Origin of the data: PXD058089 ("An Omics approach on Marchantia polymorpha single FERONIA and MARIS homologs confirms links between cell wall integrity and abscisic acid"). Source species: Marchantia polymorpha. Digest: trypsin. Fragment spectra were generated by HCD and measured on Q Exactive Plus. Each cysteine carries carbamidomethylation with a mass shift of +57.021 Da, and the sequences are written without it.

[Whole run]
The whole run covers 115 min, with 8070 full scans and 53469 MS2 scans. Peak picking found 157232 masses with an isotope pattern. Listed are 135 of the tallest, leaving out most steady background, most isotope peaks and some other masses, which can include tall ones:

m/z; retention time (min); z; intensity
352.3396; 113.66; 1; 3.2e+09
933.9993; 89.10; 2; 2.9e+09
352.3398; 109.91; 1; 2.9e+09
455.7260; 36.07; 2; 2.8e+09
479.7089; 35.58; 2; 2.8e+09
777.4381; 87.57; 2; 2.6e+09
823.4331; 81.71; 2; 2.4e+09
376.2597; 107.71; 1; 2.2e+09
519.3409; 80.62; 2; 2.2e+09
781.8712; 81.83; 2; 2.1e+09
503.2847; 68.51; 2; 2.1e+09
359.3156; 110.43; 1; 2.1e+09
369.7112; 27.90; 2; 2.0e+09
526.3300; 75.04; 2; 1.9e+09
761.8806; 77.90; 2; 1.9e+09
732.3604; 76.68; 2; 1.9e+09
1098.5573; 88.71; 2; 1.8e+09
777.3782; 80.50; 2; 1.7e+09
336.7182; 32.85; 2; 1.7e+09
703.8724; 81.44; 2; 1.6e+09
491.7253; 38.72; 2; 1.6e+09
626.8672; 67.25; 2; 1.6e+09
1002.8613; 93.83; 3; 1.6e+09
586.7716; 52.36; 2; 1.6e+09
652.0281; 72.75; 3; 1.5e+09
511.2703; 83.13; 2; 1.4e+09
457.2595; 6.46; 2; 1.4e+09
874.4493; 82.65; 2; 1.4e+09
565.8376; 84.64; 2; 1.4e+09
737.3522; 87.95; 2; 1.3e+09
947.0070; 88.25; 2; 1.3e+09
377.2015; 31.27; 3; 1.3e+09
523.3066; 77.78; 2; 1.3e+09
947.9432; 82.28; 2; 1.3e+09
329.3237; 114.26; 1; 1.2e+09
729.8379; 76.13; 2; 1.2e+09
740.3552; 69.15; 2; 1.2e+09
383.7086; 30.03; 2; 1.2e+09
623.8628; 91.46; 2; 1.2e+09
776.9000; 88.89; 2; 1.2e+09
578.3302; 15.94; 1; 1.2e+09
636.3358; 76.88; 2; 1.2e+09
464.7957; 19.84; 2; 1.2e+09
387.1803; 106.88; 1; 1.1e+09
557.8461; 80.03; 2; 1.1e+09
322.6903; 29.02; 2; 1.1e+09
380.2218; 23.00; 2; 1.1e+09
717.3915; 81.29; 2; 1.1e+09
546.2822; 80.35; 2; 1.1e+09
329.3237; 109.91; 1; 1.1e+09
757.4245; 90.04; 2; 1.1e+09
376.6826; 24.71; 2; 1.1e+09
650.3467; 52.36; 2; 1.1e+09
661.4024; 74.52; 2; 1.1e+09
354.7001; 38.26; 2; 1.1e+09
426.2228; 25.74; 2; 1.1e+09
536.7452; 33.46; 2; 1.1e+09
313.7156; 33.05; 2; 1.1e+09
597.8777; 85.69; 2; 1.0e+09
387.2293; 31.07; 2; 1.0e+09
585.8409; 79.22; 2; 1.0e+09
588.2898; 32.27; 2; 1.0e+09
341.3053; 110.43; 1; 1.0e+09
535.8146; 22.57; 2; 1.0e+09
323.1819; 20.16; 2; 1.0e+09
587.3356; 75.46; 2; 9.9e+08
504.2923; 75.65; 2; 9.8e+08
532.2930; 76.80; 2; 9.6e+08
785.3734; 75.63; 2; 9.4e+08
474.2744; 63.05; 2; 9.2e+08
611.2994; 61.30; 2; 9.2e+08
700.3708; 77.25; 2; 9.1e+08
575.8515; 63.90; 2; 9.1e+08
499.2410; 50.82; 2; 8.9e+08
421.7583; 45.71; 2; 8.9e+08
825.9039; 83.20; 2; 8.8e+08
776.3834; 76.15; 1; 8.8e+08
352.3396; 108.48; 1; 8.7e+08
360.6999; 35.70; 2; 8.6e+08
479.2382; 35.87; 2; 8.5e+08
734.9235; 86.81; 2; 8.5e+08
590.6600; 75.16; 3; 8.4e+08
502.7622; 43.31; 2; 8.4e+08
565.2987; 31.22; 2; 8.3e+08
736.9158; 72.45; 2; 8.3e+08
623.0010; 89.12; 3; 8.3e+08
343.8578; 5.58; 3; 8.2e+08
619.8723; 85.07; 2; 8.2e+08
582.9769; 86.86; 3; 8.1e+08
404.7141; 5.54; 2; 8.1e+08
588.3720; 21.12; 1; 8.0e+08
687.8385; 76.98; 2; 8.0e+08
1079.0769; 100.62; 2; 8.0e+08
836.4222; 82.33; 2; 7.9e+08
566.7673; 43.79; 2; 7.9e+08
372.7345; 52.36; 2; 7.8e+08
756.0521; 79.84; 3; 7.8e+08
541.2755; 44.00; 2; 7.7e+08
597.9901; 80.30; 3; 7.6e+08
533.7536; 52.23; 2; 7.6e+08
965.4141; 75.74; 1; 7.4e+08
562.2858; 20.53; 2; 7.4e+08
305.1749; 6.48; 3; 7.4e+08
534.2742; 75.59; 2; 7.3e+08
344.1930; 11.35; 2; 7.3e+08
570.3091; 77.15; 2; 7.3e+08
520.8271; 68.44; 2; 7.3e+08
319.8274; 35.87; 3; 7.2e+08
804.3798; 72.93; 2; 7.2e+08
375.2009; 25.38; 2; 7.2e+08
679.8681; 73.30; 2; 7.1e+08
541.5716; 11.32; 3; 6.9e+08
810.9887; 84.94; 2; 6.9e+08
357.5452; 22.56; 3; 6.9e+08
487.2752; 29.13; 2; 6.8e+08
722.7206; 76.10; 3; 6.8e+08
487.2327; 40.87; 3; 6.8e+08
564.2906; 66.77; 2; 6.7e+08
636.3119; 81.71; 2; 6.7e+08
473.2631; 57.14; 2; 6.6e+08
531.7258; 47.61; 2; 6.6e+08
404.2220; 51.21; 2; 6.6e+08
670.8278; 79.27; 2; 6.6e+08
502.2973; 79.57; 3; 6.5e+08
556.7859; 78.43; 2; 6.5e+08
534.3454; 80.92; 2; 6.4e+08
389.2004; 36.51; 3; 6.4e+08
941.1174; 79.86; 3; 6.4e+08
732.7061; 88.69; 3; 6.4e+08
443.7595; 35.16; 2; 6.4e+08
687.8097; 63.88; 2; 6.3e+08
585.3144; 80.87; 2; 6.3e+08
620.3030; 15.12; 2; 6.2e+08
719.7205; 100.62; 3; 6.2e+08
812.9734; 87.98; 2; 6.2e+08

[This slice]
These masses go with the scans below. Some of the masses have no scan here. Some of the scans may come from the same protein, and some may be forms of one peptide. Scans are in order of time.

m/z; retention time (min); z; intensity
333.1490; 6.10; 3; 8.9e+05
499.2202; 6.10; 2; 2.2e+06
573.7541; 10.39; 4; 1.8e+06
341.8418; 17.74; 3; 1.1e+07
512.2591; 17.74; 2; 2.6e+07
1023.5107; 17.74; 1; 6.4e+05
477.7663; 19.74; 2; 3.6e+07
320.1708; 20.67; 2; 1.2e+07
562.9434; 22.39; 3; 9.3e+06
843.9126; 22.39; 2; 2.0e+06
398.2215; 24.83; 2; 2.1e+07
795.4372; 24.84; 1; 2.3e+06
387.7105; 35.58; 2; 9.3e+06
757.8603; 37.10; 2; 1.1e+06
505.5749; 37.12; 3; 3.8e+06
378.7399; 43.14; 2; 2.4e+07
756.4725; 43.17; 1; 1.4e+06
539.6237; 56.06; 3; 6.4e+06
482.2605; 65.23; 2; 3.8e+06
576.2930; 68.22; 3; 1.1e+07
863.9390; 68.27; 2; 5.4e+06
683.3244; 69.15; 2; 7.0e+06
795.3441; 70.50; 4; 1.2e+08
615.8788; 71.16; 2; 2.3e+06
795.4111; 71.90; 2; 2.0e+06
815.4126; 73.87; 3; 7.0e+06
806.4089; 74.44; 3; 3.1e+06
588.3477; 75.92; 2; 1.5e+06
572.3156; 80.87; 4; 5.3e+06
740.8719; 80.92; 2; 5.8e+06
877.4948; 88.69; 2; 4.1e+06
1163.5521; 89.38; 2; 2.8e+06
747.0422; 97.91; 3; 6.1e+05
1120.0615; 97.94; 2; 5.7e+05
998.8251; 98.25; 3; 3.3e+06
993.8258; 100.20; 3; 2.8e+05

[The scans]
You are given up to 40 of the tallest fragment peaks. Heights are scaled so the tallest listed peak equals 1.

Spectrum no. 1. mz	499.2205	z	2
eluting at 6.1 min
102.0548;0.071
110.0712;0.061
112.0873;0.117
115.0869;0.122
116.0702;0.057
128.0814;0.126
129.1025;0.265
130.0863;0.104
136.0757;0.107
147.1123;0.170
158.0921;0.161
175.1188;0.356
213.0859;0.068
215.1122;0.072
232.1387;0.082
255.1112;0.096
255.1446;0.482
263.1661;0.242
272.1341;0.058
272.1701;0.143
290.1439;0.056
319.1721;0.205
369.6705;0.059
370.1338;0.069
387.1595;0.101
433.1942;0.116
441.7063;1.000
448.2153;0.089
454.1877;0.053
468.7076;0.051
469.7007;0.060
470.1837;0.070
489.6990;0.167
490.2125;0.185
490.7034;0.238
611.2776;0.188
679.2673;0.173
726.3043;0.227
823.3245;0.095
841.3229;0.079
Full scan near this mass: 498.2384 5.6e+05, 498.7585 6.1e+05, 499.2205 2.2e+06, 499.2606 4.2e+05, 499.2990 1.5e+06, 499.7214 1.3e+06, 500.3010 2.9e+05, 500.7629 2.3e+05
Candidate: DRDYESGR, probability 99%
Marked peaks: immonium E = 102.05, immonium R-NH3 = 112.09, immonium Y = 136.08, y1-NH3 = 158.09, y1 = 175.12, y2-NH3 = 215.11, y2 = 232.14, b2-NH3 = 255.11, b2 = 272.13, y3 = 319.17, b3-NH3 = 370.13, b3 = 387.16, y7-NH3++ = 433.19, y7++ = 441.71, y4 = 448.22, p-H2O++ = 490.21, p-NH3++ = 490.70, y5 = 611.28, b5 = 679.27, y6 = 726.30, b7 = 823.32

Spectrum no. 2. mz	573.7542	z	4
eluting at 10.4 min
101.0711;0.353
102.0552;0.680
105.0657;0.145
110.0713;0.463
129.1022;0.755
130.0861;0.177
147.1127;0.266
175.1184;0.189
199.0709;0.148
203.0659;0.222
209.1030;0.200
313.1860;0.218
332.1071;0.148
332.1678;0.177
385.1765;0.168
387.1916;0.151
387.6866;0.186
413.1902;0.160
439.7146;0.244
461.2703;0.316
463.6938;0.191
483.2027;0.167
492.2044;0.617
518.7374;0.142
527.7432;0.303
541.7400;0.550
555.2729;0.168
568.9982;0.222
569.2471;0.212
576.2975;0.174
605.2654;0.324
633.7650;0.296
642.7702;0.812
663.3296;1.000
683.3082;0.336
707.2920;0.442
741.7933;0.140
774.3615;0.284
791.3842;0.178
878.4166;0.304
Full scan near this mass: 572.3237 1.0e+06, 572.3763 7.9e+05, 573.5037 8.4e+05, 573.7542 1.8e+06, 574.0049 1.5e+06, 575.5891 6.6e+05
Candidate: HAKDSEEEGVSDESQSDGKEK isolated at M+1, probability 99%
Marked peaks: immonium Q = 101.07, immonium E = 102.06, immonium H = 110.07, y1-H2O = 129.10, y1-NH3 = 130.09, y1 = 147.11, internal-DS = 203.07, b2 = 209.10, internal-DSE = 332.11, y6++ = 332.17, y7-H2O++ = 387.19, y7-NH3++ = 387.69, y8++ = 439.71, y4 = 461.27, b8++ = 463.69, b9-H2O++ = 483.20, b9++ = 492.20, b10++ = 541.74, p-H2O++++ = 569.00, p-NH3++++ = 569.25, y5 = 576.30, y11++ = 605.27, b12-H2O++ = 633.77, b12++ = 642.77, y6 = 663.33, y13++ = 683.31, b13++ = 707.29, b14-H2O++ = 741.79, y7-NH3 = 774.36, y7 = 791.38, y8 = 878.42

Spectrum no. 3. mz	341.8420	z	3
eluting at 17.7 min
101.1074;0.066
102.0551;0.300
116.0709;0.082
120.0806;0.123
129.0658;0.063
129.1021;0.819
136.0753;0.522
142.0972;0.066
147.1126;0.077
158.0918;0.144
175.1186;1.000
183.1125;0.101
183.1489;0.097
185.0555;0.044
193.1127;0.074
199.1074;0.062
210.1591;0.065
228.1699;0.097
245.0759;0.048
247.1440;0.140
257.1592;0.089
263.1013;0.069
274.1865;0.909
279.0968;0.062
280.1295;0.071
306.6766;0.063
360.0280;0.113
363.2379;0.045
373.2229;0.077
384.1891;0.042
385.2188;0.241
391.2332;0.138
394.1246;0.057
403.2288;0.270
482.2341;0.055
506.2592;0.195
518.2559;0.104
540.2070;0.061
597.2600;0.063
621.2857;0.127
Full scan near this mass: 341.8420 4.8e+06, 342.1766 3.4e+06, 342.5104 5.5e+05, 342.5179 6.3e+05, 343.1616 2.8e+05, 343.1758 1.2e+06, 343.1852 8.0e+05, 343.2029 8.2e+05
Candidate: SIASFDEVR, probability 99%
Marked peaks: immonium E = 102.06, immonium F = 120.08, y1-NH3 = 158.09, y1 = 175.12, b2-H2O = 183.11, y3-H2O++ = 193.11, internal-DE = 245.08, y2-NH3 = 257.16, internal-FD = 263.10, y2 = 274.19, y3-H2O = 385.22, y3 = 403.23, b5 = 506.26, y4 = 518.26, b6 = 621.29

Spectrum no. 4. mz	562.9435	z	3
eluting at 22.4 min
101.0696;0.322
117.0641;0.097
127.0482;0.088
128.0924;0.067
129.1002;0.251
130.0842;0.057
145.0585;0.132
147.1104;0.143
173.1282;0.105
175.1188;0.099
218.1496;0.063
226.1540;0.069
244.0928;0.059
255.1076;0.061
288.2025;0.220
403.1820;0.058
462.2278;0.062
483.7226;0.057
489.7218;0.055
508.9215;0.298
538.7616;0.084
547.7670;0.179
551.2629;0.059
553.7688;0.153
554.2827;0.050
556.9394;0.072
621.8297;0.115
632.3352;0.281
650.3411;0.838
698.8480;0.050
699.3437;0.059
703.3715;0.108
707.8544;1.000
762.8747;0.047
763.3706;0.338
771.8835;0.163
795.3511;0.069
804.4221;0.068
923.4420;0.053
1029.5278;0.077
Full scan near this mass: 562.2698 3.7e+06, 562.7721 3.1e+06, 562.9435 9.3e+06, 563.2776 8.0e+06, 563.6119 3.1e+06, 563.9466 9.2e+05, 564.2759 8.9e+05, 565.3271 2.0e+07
Candidate: GSQDGGRPQTAGGTELR, probability 99%
Marked peaks: immonium Q = 101.07, a2 = 117.06, b2-H2O = 127.05, b2 = 145.06, y1 = 175.12, internal-QD = 244.09, b3-H2O = 255.11, y2 = 288.20, b10-H2O++ = 483.72, p-H2O+++ = 556.94, y12++ = 621.83, y6 = 632.34, y13++ = 650.34, y14-H2O++ = 698.85, y14-NH3++ = 699.34, y7 = 703.37, y14++ = 707.85, y15-H2O++ = 762.87, y15-NH3++ = 763.37, y15++ = 771.88, y8 = 804.42, y10 = 1029.53

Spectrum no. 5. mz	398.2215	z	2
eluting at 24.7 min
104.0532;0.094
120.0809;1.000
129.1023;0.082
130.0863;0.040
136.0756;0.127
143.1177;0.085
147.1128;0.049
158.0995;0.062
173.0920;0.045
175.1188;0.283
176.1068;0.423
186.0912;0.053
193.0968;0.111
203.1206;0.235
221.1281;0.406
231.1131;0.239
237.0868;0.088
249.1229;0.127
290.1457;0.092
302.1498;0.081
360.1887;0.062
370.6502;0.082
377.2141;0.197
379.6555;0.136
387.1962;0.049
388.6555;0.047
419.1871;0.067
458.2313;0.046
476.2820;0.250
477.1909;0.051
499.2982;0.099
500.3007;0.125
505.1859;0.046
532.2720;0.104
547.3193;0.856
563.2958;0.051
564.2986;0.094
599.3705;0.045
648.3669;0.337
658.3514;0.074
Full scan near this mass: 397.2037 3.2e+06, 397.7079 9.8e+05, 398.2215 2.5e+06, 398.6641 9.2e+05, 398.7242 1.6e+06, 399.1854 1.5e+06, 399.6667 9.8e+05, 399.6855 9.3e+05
Candidate: FTAVTTR, probability 99%
Marked peaks: immonium F = 120.08, internal-TA = 173.09, y1 = 175.12, a2 = 221.13, b2-H2O = 231.11, b2 = 249.12, b3-H2O = 302.15, y3-NH3 = 360.19, y3 = 377.21, y4 = 476.28, y5 = 547.32, y6 = 648.37

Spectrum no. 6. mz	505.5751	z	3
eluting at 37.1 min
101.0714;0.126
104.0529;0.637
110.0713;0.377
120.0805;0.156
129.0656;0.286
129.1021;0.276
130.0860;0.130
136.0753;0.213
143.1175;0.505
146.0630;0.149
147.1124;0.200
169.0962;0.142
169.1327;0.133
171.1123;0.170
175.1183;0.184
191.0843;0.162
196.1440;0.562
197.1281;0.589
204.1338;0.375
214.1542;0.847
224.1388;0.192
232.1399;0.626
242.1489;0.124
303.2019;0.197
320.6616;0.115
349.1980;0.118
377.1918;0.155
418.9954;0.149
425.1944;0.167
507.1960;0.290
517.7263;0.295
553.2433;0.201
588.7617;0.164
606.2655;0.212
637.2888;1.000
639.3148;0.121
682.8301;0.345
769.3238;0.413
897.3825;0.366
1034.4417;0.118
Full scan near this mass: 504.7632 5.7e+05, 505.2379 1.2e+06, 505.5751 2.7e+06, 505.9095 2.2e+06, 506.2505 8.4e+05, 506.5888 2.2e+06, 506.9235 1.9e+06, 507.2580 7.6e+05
Candidate: QIPAAHQYVCDGR, probability 99%
Marked peaks: a1 = 101.07, immonium H = 110.07, immonium Y = 136.08, internal-PA = 169.10, y1 = 175.12, a2 = 214.15, b2-H2O = 224.14, y2 = 232.14, b2 = 242.15, internal-PAAH = 377.19, y11+++ = 425.19, y4 = 507.20, y8++ = 517.73, y9++ = 553.24, y10++ = 588.76, y5 = 606.27, y11++ = 637.29, y6 = 769.32, y7 = 897.38, y8 = 1034.44

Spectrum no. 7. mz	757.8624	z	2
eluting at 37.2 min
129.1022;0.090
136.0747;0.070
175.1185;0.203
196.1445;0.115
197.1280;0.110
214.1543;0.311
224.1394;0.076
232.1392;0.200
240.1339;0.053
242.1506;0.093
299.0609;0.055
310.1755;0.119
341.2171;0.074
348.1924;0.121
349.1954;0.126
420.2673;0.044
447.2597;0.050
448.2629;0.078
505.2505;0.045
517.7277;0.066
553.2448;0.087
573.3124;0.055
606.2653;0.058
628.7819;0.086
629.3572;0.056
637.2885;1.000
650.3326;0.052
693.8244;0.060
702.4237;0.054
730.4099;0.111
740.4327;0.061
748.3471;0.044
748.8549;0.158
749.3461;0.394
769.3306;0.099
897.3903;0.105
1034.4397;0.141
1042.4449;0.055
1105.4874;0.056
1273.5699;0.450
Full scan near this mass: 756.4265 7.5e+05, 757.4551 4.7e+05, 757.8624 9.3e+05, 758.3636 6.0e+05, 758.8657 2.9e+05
Same neutral mass as scan 6, in a different charge state and at about the same time. The peaks in common include that scan's y2, y5, y6, y7, y8, y8++, y9++ and y11++.
Candidate: QIPAAHQYVCDGR, probability 99%
Marked peaks: immonium Y = 136.07, y1 = 175.12, a2 = 214.15, b2-H2O = 224.14, y2 = 232.14, internal-PAA = 240.13, b2 = 242.15, internal-PAAHQ = 505.25, y8++ = 517.73, y9++ = 553.24, y5 = 606.27, y11-NH3++ = 628.78, y11++ = 637.29, y12++ = 693.82, p-H2O++ = 748.85, p-NH3++ = 749.35, y6 = 769.33, y7 = 897.39, y8 = 1034.44, y9 = 1105.49, y11 = 1273.57

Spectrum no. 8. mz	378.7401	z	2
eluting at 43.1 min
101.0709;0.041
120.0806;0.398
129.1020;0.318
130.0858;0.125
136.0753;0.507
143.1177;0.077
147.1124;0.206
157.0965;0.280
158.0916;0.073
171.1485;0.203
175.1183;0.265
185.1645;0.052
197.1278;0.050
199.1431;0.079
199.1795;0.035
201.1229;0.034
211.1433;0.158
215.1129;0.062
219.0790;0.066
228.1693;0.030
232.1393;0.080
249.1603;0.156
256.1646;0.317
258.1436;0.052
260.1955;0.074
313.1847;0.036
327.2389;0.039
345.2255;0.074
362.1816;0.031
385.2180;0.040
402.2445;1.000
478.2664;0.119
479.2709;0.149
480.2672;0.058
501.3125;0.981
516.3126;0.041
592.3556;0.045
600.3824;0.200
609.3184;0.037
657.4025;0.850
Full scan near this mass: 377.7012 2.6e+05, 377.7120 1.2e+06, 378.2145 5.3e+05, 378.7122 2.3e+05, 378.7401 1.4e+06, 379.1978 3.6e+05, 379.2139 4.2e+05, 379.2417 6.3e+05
Candidate: VGVVGLGR, probability 99%
Marked peaks: a2 = 129.10, b2 = 157.10, y1-NH3 = 158.09, internal-VV-CO = 171.15, y1 = 175.12, internal-VV = 199.14, y2-NH3 = 215.11, a3 = 228.17, y2 = 232.14, b3 = 256.16, internal-GVVG = 313.18, y3 = 345.23, y4-NH3 = 385.22, y4 = 402.24, y5 = 501.31, y6 = 600.38, y7 = 657.40

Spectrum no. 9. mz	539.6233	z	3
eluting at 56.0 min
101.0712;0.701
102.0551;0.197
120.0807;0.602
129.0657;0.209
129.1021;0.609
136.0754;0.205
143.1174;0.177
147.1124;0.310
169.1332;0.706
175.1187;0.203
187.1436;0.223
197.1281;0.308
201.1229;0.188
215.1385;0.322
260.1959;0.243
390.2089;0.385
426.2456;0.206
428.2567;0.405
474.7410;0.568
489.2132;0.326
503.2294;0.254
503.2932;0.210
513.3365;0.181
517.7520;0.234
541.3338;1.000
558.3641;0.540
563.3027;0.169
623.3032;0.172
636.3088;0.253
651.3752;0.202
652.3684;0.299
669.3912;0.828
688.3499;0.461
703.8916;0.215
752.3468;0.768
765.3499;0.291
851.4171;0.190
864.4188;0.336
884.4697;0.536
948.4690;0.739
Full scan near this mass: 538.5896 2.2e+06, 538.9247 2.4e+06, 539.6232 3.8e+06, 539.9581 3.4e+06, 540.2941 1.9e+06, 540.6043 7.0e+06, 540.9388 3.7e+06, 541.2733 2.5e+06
Candidate: KLEGLQPVEM(ox)SELK, probability 99%
Marked peaks: immonium Q = 101.07, immonium E = 102.06, y1-H2O = 129.10, y1 = 147.11, internal-PV-CO = 169.13, internal-PV = 197.13, y2 = 260.20, y8++ = 474.74, a5 = 513.34, b5 = 541.33, y5 = 623.30, b6-H2O = 651.38, b6-NH3 = 652.37, b6 = 669.39, y12++ = 688.35, y6 = 752.35, y7 = 851.42, y8-CH4SO = 884.47, y8 = 948.47

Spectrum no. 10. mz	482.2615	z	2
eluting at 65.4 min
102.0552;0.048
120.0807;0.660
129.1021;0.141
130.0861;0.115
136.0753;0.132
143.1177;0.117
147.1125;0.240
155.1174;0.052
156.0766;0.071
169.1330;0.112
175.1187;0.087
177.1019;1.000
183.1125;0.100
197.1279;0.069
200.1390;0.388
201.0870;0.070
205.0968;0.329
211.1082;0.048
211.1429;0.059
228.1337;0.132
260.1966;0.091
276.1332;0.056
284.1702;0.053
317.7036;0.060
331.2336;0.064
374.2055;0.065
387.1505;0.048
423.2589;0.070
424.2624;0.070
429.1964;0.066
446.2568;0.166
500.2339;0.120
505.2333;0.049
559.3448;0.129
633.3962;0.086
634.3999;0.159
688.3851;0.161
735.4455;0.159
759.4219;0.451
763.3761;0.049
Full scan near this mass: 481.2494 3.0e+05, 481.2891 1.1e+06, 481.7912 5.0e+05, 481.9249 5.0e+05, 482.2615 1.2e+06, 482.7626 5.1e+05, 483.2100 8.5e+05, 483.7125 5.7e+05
Candidate: GFAEIDAIK, probability 99%
Marked peaks: immonium E = 102.06, immonium F = 120.08, y1-H2O = 129.10, y1-NH3 = 130.09, y1 = 147.11, a2 = 177.10, internal-AE = 201.09, b2 = 205.10, y2 = 260.20, b3 = 276.13, y3 = 331.23, internal-AEID = 429.20, y4 = 446.26, y5 = 559.34, y6 = 688.39, y7 = 759.42

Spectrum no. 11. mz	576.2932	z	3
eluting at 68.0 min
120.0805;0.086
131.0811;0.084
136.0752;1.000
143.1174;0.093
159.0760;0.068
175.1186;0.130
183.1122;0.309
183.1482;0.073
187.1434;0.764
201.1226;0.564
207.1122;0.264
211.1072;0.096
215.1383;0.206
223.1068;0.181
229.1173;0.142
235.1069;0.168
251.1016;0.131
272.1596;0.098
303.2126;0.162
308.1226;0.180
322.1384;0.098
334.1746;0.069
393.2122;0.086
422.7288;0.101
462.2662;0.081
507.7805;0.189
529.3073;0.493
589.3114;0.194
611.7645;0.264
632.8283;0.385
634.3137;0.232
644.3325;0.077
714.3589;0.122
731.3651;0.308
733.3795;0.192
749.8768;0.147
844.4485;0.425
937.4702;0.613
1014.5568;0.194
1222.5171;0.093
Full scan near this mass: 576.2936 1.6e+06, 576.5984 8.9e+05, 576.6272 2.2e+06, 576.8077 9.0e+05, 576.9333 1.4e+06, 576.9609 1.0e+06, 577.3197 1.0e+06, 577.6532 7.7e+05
Candidate: EVAYSYGILSDPEKR, probability 99%
Marked peaks: immonium Y = 136.08, y1 = 175.12, a2 = 201.12, internal-AY-CO = 207.11, b2-H2O = 211.11, internal-YS-CO = 223.11, b2 = 229.12, internal-AY = 235.11, internal-YS = 251.10, a3 = 272.16, y2 = 303.21, internal-SYG = 308.12, internal-AYS = 322.14, internal-VAY = 334.17, y7++ = 422.73, y9++ = 507.78, y4 = 529.31, y10++ = 589.31, y11++ = 632.83, y5 = 644.33, y12++ = 714.36, y6 = 731.37, y13++ = 749.88, y7 = 844.45, y9 = 1014.56

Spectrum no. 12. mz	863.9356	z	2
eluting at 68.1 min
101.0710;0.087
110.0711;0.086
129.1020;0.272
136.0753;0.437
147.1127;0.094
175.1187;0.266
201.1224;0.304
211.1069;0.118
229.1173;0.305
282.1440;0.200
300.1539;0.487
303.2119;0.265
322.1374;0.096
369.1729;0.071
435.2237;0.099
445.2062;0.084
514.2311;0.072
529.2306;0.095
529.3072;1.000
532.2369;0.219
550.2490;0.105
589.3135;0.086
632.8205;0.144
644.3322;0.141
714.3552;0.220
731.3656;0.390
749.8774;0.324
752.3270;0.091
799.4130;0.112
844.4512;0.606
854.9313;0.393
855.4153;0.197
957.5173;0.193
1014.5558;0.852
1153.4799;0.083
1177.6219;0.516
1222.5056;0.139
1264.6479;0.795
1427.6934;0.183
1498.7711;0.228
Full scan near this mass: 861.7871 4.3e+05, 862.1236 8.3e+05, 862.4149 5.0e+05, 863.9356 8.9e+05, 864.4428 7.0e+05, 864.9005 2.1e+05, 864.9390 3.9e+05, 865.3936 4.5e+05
The same neutral mass as scan 11, in a different charge state and at about the same time. Recurring here: scan 11's y5, y6, y7, y9, y10++, y11++, y12++ and y13++.
Candidate: EVAYSYGILSDPEKR, probability 99%
Marked peaks: immonium Y = 136.08, y1 = 175.12, a2 = 201.12, b2-H2O = 211.11, b2 = 229.12, b3-H2O = 282.14, b3 = 300.15, y2 = 303.21, internal-AYS = 322.14, b4-H2O = 445.21, y4 = 529.31, b5-H2O = 532.24, b5 = 550.25, y10++ = 589.31, y11++ = 632.82, y5 = 644.33, y12++ = 714.36, y6 = 731.37, y13++ = 749.88, b7-H2O = 752.33, y14++ = 799.41, y7 = 844.45, p-H2O++ = 854.93, p-NH3++ = 855.42, y9 = 1014.56, y10 = 1177.62, y11 = 1264.65, y12 = 1427.69

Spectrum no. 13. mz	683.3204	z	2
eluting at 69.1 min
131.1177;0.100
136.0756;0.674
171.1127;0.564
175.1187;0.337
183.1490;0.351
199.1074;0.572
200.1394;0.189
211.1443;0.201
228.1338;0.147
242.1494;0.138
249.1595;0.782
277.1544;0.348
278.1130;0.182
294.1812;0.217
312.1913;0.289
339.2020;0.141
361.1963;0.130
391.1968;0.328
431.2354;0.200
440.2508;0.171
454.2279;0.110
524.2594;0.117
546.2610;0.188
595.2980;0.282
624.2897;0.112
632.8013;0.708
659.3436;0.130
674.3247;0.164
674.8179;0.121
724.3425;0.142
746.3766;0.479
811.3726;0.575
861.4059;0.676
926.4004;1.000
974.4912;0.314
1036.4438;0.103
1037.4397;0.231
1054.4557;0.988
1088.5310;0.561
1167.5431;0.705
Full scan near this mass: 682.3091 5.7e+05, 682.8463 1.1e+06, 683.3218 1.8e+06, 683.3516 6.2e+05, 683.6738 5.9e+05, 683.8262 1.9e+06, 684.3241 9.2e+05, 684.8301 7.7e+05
Candidate: TPLQDSEAYWR, probability 90%
Marked peaks: immonium Y = 136.08, a2 = 171.11, y1 = 175.12, internal-PL-CO = 183.15, b2 = 199.11, internal-PL = 211.14, internal-LQ = 242.15, b3-H2O = 294.18, b3 = 312.19, internal-PLQ = 339.20, y2 = 361.20, b4 = 440.25, internal-PLQD = 454.23, y3 = 524.26, y4 = 595.30, y10++ = 632.80, p-H2O++ = 674.32, p-NH3++ = 674.82, y5 = 724.34, y6 = 811.37, y7 = 926.40, y8-H2O = 1036.44, y8-NH3 = 1037.44, y8 = 1054.46, y9 = 1167.54

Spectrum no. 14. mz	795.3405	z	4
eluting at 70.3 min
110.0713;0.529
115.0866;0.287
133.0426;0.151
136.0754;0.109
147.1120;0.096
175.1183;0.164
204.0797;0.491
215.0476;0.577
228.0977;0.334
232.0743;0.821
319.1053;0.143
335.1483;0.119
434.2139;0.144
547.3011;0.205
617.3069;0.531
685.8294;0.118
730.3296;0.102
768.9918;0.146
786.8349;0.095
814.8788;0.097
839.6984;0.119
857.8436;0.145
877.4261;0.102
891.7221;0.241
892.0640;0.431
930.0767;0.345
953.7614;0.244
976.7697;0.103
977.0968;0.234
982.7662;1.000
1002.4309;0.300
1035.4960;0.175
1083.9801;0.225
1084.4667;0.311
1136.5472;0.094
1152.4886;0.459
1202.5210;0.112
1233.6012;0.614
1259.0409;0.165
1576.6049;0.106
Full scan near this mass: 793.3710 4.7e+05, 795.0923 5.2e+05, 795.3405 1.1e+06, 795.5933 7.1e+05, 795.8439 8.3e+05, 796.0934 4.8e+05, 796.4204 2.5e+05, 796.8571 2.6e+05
Candidate: none found

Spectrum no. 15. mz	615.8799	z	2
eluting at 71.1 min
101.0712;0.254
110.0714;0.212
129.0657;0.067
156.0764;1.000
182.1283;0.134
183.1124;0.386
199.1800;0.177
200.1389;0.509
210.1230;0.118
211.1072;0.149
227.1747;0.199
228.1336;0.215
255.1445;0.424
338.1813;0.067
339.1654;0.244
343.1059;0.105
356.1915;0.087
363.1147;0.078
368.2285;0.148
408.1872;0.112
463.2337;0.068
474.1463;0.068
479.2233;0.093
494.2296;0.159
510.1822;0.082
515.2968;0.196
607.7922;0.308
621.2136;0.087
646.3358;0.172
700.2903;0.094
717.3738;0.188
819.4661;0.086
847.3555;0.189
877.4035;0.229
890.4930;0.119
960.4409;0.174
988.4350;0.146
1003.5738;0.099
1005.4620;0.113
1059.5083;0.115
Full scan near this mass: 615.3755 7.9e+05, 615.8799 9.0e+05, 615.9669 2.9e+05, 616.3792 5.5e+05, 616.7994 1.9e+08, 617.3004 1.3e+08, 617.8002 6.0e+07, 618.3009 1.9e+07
Candidate: ILLAASGSVASIK isolated at M+1, probability 60%
Marked peaks: a2 = 199.18, b2 = 227.17, y9 = 819.47, y10 = 890.49, y11 = 1003.57

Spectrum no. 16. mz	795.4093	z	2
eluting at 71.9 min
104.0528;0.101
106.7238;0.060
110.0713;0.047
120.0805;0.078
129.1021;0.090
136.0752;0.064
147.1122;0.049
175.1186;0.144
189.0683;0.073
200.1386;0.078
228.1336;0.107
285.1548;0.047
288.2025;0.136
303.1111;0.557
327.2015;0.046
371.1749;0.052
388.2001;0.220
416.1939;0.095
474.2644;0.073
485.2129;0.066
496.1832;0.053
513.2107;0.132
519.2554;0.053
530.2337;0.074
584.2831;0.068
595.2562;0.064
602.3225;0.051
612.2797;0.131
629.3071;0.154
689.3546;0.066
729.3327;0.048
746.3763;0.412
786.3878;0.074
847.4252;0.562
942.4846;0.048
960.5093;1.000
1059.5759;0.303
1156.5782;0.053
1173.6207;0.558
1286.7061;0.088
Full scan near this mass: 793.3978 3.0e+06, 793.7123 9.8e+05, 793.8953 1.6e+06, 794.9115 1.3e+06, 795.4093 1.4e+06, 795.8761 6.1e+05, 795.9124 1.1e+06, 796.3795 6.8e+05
Candidate: MGNINVLTGSQGEIR isolated at M+1, probability 99%
Marked peaks: immonium M = 104.05, y1 = 175.12, b2 = 189.07, internal-NI-CO = 200.14, internal-NI = 228.13, internal-GNI = 285.15, y2 = 288.20, b3 = 303.11, internal-INV = 327.20, a4 = 388.20, b4 = 416.19, y4 = 474.26, b5-NH3 = 513.21, b5 = 530.23, y5 = 602.32, b6-NH3 = 612.28, b6 = 629.31, y6 = 689.35, y7 = 746.38, p-NH3++ = 786.39, y8 = 847.43, y9 = 960.51, y10 = 1059.58, y11 = 1173.62, y12 = 1286.71

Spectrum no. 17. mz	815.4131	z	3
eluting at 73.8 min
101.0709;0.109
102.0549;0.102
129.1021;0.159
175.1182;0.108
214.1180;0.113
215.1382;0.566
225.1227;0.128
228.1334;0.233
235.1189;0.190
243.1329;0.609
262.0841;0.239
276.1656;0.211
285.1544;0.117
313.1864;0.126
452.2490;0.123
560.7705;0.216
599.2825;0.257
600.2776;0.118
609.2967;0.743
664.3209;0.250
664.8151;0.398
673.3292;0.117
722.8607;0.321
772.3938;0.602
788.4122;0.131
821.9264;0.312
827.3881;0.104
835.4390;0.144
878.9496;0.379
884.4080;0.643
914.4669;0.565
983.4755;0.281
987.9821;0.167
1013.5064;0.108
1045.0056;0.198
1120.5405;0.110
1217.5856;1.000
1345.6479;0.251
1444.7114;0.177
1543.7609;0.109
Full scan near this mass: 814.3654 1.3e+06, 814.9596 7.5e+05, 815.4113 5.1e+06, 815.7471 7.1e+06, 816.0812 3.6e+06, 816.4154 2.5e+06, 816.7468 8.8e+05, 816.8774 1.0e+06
Candidate: ELLNM(ox)ANVVVQPHVGSATYETR, probability 99%
Marked peaks: immonium Q = 101.07, a1 = 102.05, y1 = 175.12, internal-NV = 214.12, a2 = 215.14, b2-H2O = 225.12, internal-LN = 228.13, internal-PH = 235.12, b2 = 243.13, internal-NM(ox) = 262.08, y2 = 276.17, internal-ANV = 285.15, internal-NVV = 313.19, b4-H2O = 452.25, y10++ = 560.77, b5-H2O = 599.28, y11++ = 609.30, y12-H2O++ = 664.32, y12-NH3++ = 664.82, y12++ = 673.33, y13++ = 722.86, y14++ = 772.39, y15++ = 821.93, y7 = 827.39, y16++ = 878.95, y8 = 884.41, y17++ = 914.47, y9 = 983.48, y18++ = 987.98, y19++ = 1045.01, y10 = 1120.54, y11 = 1217.59, y12 = 1345.65, y13 = 1444.71

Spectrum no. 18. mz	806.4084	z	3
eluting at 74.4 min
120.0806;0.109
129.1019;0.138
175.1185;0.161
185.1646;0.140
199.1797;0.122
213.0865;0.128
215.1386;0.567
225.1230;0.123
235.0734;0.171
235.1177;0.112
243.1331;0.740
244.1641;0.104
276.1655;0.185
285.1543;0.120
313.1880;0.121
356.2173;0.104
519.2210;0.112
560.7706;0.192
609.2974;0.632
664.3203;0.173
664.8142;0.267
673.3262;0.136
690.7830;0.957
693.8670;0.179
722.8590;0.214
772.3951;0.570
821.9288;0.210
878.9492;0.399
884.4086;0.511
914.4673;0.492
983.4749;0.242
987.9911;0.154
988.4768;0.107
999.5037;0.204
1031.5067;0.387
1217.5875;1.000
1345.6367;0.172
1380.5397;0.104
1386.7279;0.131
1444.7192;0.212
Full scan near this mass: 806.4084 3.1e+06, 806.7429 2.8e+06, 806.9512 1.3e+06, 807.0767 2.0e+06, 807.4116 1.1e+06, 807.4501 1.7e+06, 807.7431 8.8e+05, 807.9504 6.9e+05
Candidate: ELLSM(ox)ANVVVQPHVGSATYETR, probability 99%
Marked peaks: y1 = 175.12, a2 = 215.14, b2-H2O = 225.12, internal-SM(ox) = 235.07, internal-PH = 235.12, b2 = 243.13, y2 = 276.17, internal-ANV = 285.15, internal-NVV = 313.19, b3 = 356.22, y10++ = 560.77, y11++ = 609.30, y12-H2O++ = 664.32, y12-NH3++ = 664.81, y12++ = 673.33, y13++ = 722.86, y14++ = 772.40, y15++ = 821.93, y16++ = 878.95, y8 = 884.41, y17++ = 914.47, y9 = 983.47, y18++ = 987.99, y19-CH4SO++ = 999.50, y19++ = 1031.51, y11 = 1217.59, y12 = 1345.64, y13 = 1444.72

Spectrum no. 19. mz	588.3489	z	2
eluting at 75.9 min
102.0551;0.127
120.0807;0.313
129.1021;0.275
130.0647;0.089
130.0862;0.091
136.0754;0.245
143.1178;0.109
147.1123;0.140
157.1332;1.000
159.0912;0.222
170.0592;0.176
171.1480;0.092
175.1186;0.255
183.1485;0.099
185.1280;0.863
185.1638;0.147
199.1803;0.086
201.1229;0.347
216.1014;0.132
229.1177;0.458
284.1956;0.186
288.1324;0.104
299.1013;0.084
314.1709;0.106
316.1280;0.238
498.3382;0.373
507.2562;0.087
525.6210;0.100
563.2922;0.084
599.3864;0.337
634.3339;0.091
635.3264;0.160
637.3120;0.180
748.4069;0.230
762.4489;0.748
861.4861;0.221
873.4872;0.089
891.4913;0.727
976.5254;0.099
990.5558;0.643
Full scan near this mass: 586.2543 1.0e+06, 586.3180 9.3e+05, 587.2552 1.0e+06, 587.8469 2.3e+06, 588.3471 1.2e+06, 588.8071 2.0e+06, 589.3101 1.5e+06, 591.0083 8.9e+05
Candidate: AIVEYTPILR isolated at M+1, probability 99%
Marked peaks: immonium E = 102.06, immonium Y = 136.08, a2 = 157.13, y1 = 175.12, b2 = 185.13, internal-VE-CO = 201.12, internal-VE = 229.12, b3 = 284.20, y4 = 498.34, y5 = 599.39, y6 = 762.45, y7-H2O = 873.49, y7 = 891.49, y8 = 990.56

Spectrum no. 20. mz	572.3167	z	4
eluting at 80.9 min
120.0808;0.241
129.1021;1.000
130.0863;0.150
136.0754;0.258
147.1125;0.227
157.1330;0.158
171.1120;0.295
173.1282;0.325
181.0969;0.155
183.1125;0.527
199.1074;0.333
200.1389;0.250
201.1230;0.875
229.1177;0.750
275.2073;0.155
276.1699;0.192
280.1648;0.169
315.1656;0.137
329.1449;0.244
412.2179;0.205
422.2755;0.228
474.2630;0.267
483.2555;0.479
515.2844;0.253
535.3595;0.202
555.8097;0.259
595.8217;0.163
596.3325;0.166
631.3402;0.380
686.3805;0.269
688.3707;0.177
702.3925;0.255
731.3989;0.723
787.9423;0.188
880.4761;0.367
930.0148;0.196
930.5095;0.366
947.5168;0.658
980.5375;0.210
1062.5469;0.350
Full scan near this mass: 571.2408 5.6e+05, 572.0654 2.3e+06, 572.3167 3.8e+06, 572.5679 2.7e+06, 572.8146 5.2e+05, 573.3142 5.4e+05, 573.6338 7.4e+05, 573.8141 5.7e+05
Candidate: LDPTVNALSIAKDPDAEIFKK isolated at M+1, probability 99%
Marked peaks: immonium F = 120.08, y1-H2O = 129.10, y1-NH3 = 130.09, y1 = 147.11, internal-PT-CO = 171.11, internal-PT-H2O = 181.10, internal-PT = 199.11, internal-AK = 200.14, a2 = 201.12, b2 = 229.12, y2 = 275.21, internal-FK = 276.17, internal-TVN = 315.17, internal-PTVN = 412.22, y3 = 422.28, y8++ = 474.26, internal-PTVNA = 483.26, y4 = 535.36, y10++ = 595.82, y11++ = 631.34, y19+++ = 686.38, y13++ = 731.40, y14++ = 787.94, y16++ = 880.48, y17++ = 930.01, y17++ isotope = 930.51, y8 = 947.52, y18++ = 980.54, y9 = 1062.55

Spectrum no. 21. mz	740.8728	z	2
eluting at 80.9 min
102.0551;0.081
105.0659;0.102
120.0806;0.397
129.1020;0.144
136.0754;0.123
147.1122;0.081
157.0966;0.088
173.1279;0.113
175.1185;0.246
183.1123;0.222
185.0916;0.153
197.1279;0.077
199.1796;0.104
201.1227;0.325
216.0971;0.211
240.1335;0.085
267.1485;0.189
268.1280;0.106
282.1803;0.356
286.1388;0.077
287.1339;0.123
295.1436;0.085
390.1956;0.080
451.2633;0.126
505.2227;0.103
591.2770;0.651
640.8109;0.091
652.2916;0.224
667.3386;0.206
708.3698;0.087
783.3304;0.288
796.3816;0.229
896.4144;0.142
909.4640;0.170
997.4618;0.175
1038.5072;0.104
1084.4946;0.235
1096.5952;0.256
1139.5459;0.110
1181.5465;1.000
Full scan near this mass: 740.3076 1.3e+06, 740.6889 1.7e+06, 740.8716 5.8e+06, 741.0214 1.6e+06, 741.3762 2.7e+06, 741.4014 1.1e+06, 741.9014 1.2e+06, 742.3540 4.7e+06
Candidate: ISVPSTLMFDNEK, probability 99%
Marked peaks: immonium E = 102.06, immonium F = 120.08, y1-H2O = 129.10, y1 = 147.11, internal-PS-CO = 157.10, a2 = 173.13, b2-H2O = 183.11, internal-PS = 185.09, internal-VP = 197.13, b2 = 201.12, internal-PST-H2O = 268.13, b3-H2O = 282.18, internal-PST = 286.14, y3 = 390.20, y4 = 505.22, y10++ = 591.28, y11++ = 640.81, y5 = 652.29, y6 = 783.33, y7 = 896.41, y8 = 997.46, y9 = 1084.49, y10 = 1181.55

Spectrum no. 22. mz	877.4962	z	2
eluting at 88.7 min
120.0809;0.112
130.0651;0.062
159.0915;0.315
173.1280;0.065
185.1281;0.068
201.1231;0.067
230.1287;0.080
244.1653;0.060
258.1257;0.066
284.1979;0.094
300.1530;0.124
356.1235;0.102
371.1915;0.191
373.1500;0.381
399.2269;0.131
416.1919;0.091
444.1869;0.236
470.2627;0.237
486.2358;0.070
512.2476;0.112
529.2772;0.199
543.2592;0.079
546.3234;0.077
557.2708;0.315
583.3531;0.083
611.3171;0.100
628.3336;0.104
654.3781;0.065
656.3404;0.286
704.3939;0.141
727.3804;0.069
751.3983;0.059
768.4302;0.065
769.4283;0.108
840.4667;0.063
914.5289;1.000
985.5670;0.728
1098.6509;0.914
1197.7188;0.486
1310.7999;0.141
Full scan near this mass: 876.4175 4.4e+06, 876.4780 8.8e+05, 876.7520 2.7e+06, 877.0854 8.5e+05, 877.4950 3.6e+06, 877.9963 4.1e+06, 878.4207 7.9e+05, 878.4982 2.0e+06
Candidate: WADALVIAPISANTLAK, probability 99%
Marked peaks: immonium W = 159.09, internal-AL = 185.13, y2-NH3 = 201.12, a2 = 230.13, b2 = 258.13, internal-ALV = 284.20, internal-DAL = 300.15, internal-ADAL = 371.19, b3 = 373.15, a4 = 416.19, b4 = 444.19, a5 = 529.28, y5 = 546.32, b5 = 557.27, b6 = 656.34, y7 = 704.39, b7 = 769.43, b8 = 840.47, y9 = 914.53, y10 = 985.57, y11 = 1098.65, y12 = 1197.72, y13 = 1310.80

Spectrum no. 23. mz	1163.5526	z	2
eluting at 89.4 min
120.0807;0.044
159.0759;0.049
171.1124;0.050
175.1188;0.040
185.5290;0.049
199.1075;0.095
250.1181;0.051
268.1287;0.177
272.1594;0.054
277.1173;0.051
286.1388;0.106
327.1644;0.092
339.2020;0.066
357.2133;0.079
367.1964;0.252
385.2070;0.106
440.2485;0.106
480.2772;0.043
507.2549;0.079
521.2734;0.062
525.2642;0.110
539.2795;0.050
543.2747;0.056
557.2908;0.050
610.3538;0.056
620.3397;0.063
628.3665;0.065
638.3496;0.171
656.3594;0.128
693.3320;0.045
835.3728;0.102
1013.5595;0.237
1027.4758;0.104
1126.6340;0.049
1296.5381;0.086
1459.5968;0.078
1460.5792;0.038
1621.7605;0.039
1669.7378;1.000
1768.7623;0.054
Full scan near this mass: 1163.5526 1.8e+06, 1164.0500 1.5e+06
Candidate: SALPTSVPLYTDEEEWSSWK isolated at M+1, probability 90%
Marked peaks: b2 = 159.08, internal-PT-CO = 171.11, internal-PT = 199.11, internal-PTS-H2O = 268.13, b3 = 272.16, internal-PTS = 286.14, internal-PTSV = 385.21, y4 = 507.25, b6-H2O = 539.28, b6 = 557.29, a7 = 628.37, b7-H2O = 638.35, b7 = 656.36, y5 = 693.33, y13++ = 835.37, y17++ = 1027.48, y10 = 1296.54, y11 = 1459.60, y13 = 1669.74

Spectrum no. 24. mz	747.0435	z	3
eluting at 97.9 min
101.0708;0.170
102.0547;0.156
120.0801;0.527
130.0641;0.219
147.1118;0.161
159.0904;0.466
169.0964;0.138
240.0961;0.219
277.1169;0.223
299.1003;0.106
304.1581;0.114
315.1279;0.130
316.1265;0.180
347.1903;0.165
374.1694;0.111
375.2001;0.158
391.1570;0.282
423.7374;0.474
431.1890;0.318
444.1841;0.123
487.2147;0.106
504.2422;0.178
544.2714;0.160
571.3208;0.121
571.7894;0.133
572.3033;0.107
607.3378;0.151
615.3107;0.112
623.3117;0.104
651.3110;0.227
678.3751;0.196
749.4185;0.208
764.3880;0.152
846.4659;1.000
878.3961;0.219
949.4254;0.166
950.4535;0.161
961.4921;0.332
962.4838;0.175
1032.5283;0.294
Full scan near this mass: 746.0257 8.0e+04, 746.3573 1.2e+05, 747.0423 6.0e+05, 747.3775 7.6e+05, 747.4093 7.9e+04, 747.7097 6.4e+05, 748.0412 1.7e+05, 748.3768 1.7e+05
Candidate: FENLFIWEQADPAAFLAEK, probability 99%
Marked peaks: immonium Q = 101.07, immonium E = 102.05, immonium F = 120.08, y1 = 147.11, immonium W = 159.09, internal-PA = 169.10, b2 = 277.12, internal-QAD = 315.13, internal-WE = 316.13, y3 = 347.19, internal-NLF = 375.20, b3 = 391.16, y8++ = 423.74, internal-WEQ = 444.18, b4-NH3 = 487.21, b4 = 504.24, internal-PAAFLA = 571.32, y11-H2O++ = 571.79, y5 = 607.34, a5 = 623.31, b5 = 651.31, y6 = 678.38, y7 = 749.42, b6 = 764.39, y8 = 846.47, y9 = 961.49, y10 = 1032.53

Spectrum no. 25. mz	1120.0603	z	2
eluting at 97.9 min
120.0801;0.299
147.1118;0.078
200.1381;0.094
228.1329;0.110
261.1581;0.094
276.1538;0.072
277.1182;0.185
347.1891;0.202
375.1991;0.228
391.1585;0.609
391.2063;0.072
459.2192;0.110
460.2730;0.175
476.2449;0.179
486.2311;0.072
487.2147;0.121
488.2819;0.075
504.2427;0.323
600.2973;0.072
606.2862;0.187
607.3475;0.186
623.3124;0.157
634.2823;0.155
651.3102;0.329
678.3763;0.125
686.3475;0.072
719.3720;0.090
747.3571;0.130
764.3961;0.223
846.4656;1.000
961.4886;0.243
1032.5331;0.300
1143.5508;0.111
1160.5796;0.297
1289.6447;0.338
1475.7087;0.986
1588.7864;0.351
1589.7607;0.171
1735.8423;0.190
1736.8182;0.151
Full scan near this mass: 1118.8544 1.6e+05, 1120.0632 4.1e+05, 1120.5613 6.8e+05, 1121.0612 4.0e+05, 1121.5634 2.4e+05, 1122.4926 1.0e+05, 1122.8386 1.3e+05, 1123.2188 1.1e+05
Same neutral mass as scan 24, in a different charge state and at about the same time. Recurring here: scan 24's b6, y1, y3, y5, y6, y8, y9 and y10.
Candidate: FENLFIWEQADPAAFLAEK, probability 99%
Marked peaks: immonium F = 120.08, y1 = 147.11, internal-NL-CO = 200.14, internal-NL = 228.13, internal-LF = 261.16, y2 = 276.15, b2 = 277.12, y3 = 347.19, internal-NLF = 375.20, b3 = 391.16, y4 = 460.27, a4 = 476.24, b4-H2O = 486.23, b4-NH3 = 487.21, internal-NLFI = 488.28, b4 = 504.24, y5 = 607.35, a5 = 623.31, b5-NH3 = 634.28, b5 = 651.31, y6 = 678.38, b6-NH3 = 747.36, b6 = 764.40, y8 = 846.47, y9 = 961.49, y10 = 1032.53, y11-NH3 = 1143.55, y11 = 1160.58, y12 = 1289.64, y13 = 1475.71, y14 = 1588.79, y15 = 1735.84

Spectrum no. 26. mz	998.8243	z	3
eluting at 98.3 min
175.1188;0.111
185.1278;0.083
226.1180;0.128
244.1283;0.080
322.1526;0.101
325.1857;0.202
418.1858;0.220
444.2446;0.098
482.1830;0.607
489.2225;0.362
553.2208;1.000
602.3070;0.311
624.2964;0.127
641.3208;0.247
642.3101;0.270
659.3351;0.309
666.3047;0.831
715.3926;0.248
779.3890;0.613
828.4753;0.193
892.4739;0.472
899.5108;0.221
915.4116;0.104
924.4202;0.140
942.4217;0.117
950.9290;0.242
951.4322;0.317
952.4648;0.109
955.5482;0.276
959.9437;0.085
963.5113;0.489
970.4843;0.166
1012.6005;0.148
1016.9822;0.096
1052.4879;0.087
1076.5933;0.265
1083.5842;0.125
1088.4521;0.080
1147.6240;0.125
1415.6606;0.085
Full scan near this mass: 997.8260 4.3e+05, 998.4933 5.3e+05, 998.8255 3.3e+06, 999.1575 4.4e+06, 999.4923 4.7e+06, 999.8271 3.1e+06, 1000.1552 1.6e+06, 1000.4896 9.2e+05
Candidate: GVSVTNTPDVLTDCTADTALALLLACM(ox)R, probability 99%
Marked peaks: y1 = 175.12, internal-AL = 185.13, b3-H2O = 226.12, b3 = 244.13, y2 = 322.15, b4-H2O = 325.19, y3-CH4SO = 418.19, b5 = 444.24, y3 = 482.18, y4-CH4SO = 489.22, y4 = 553.22, y5-CH4SO = 602.31, b7-H2O = 641.32, b7-NH3 = 642.31, b7 = 659.34, y5 = 666.30, y6-CH4SO = 715.39, y6 = 779.39, y7-CH4SO = 828.48, y7 = 892.47, y8-CH4SO = 899.51, b10-H2O = 952.46, y8 = 963.51, b10 = 970.48, y9-CH4SO = 1012.60, y9 = 1076.59, y10 = 1147.62

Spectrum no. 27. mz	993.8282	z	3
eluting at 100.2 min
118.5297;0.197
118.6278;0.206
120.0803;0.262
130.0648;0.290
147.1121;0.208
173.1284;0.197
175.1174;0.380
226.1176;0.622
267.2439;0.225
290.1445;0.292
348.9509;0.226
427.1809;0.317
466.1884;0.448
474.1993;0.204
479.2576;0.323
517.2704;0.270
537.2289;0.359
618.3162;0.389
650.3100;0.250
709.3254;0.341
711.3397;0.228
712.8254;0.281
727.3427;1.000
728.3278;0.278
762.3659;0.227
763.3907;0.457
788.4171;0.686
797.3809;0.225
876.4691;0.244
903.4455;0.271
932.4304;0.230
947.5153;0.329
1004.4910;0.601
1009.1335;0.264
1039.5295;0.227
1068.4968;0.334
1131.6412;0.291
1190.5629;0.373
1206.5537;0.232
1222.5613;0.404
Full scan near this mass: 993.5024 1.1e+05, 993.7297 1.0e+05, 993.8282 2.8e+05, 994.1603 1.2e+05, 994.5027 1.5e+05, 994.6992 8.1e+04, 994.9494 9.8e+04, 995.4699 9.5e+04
Candidate: GVSVTNTPDVLTDCTADTALALLLACMR isolated at M+1, probability 90%
Marked peaks: y1 = 175.12, b3-H2O = 226.12, y3 = 466.19, y4 = 537.23, y5 = 650.31, y6 = 763.39, y7 = 876.47, y8 = 947.52, y10 = 1131.64

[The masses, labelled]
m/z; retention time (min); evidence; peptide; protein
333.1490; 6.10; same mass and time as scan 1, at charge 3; DRDYESGR; RNA helicase (A0A176VME4)
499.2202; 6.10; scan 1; DRDYESGR; RNA helicase (A0A176VME4)
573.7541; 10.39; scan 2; HAKDSEEEGVSDESQSDGKEK isolated at M+1; J domain-containing protein (A0A176W3W5)
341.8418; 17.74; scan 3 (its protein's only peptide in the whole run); SIASFDEVR; Uncharacterized protein (A0A176VFD9) (rests on one peptide)
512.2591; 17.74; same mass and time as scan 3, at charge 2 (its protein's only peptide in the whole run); SIASFDEVR; Uncharacterized protein (A0A176VFD9) (rests on one peptide)
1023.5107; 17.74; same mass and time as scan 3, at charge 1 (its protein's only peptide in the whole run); SIASFDEVR; Uncharacterized protein (A0A176VFD9) (rests on one peptide)
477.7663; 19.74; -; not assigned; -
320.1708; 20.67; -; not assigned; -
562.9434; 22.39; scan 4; GSQDGGRPQTAGGTELR; RNA helicase (A0A176VME4)
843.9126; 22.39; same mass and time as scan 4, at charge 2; GSQDGGRPQTAGGTELR; RNA helicase (A0A176VME4)
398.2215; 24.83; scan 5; FTAVTTR; J domain-containing protein (A0A176W3W5)
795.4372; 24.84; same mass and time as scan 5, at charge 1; FTAVTTR; J domain-containing protein (A0A176W3W5)
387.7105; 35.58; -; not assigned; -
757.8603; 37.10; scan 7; QIPAAHQYVCDGR; D-isomer specific 2-hydroxyacid dehydrogenase NAD-binding domain-containing protein (A0A176W5Q6)
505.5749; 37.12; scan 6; QIPAAHQYVCDGR; D-isomer specific 2-hydroxyacid dehydrogenase NAD-binding domain-containing protein (A0A176W5Q6)
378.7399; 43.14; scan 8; VGVVGLGR; D-isomer specific 2-hydroxyacid dehydrogenase NAD-binding domain-containing protein (A0A176W5Q6)
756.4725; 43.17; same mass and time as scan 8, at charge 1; VGVVGLGR; D-isomer specific 2-hydroxyacid dehydrogenase NAD-binding domain-containing protein (A0A176W5Q6)
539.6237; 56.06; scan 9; KLEGLQPVEM(ox)SELK; J domain-containing protein (A0A176W3W5)
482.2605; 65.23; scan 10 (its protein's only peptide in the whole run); GFAEIDAIK; Peroxidase (A0AAF6B005) (rests on one peptide)
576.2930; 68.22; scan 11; EVAYSYGILSDPEKR; J domain-containing protein (A0A176W3W5)
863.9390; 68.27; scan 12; EVAYSYGILSDPEKR; J domain-containing protein (A0A176W3W5)
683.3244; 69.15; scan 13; TPLQDSEAYWR; Protein phosphatase methylesterase 1 (A0A176W6H5)
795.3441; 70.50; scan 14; not assigned; -
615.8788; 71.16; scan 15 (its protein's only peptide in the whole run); ILLAASGSVASIK isolated at M+1 (uncertain); phosphopantothenoylcysteine decarboxylase (A0AAF6BN44), if the peptide is right (rests on one peptide)
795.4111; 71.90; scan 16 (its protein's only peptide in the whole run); MGNINVLTGSQGEIR isolated at M+1; Peroxidase (A0AAF6B005) (rests on one peptide)
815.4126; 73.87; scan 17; ELLNM(ox)ANVVVQPHVGSATYETR; D-isomer specific 2-hydroxyacid dehydrogenase NAD-binding domain-containing protein (A0A176W5Q6)
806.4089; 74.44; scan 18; ELLSM(ox)ANVVVQPHVGSATYETR; a variant or close relative of D-isomer specific 2-hydroxyacid dehydrogenase NAD-binding domain-containing protein (A0A176W5Q6)
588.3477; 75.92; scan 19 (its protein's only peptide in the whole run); AIVEYTPILR isolated at M+1; protein-serine/threonine phosphatase (A0A176WEL5) (rests on one peptide)
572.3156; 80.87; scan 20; LDPTVNALSIAKDPDAEIFKK isolated at M+1; J domain-containing protein (A0A176W3W5)
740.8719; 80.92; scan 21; ISVPSTLMFDNEK; Protein phosphatase methylesterase 1 (A0A176W6H5)
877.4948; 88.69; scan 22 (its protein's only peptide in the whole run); WADALVIAPISANTLAK; phosphopantothenoylcysteine decarboxylase (A0AAF6BN44) (rests on one peptide)
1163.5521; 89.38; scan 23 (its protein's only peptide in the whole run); SALPTSVPLYTDEEEWSSWK isolated at M+1; phosphopantothenoylcysteine decarboxylase (A0AAF6BN44) (rests on one peptide)
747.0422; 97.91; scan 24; FENLFIWEQADPAAFLAEK; D-isomer specific 2-hydroxyacid dehydrogenase NAD-binding domain-containing protein (A0A176W5Q6)
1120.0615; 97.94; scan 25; FENLFIWEQADPAAFLAEK; D-isomer specific 2-hydroxyacid dehydrogenase NAD-binding domain-containing protein (A0A176W5Q6)
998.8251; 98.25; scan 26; GVSVTNTPDVLTDCTADTALALLLACM(ox)R; D-isomer specific 2-hydroxyacid dehydrogenase NAD-binding domain-containing protein (A0A176W5Q6)
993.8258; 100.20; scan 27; GVSVTNTPDVLTDCTADTALALLLACMR isolated at M+1; D-isomer specific 2-hydroxyacid dehydrogenase NAD-binding domain-containing protein (A0A176W5Q6)

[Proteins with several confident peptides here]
- Scans 1 and 4: 2 peptides of RNA helicase (AXG93_1175s1280, A0A176VME4). These scans cover residues 824-840 and 910-917 of its 984 residues.
- Scans 2, 5, 9, 11, 12 and 20: 5 peptides of J domain-containing protein (AXG93_4360s1070, A0A176W3W5). These scans cover residues 64-78, 228-261, 325-331 and 380-400 of its 420 residues.
- Scans 6, 7, 8, 17, 18, 24, 25, 26 and 27: 6 peptides of D-isomer specific 2-hydroxyacid dehydrogenase NAD-binding domain-containing protein (AXG93_2490s1580, A0A176W5Q6) or of its close relatives.
- Scans 10 and 16: 2 peptides of Peroxidase (Mp_3g12230, A0AAF6B005). These scans cover residues 100-108 and 304-318 of its 328 residues.
- Scans 13 and 21: 2 peptides of Protein phosphatase methylesterase 1 (AXG93_1335s1490, A0A176W6H5). These scans cover residues 250-262 and 269-279 of its 395 residues.
- Scans 22 and 23: 2 peptides of phosphopantothenoylcysteine decarboxylase (Mp_6g03380, A0AAF6BN44). These scans cover residues 68-87 and 101-117 of its 428 residues. Scan 15 may belong here too.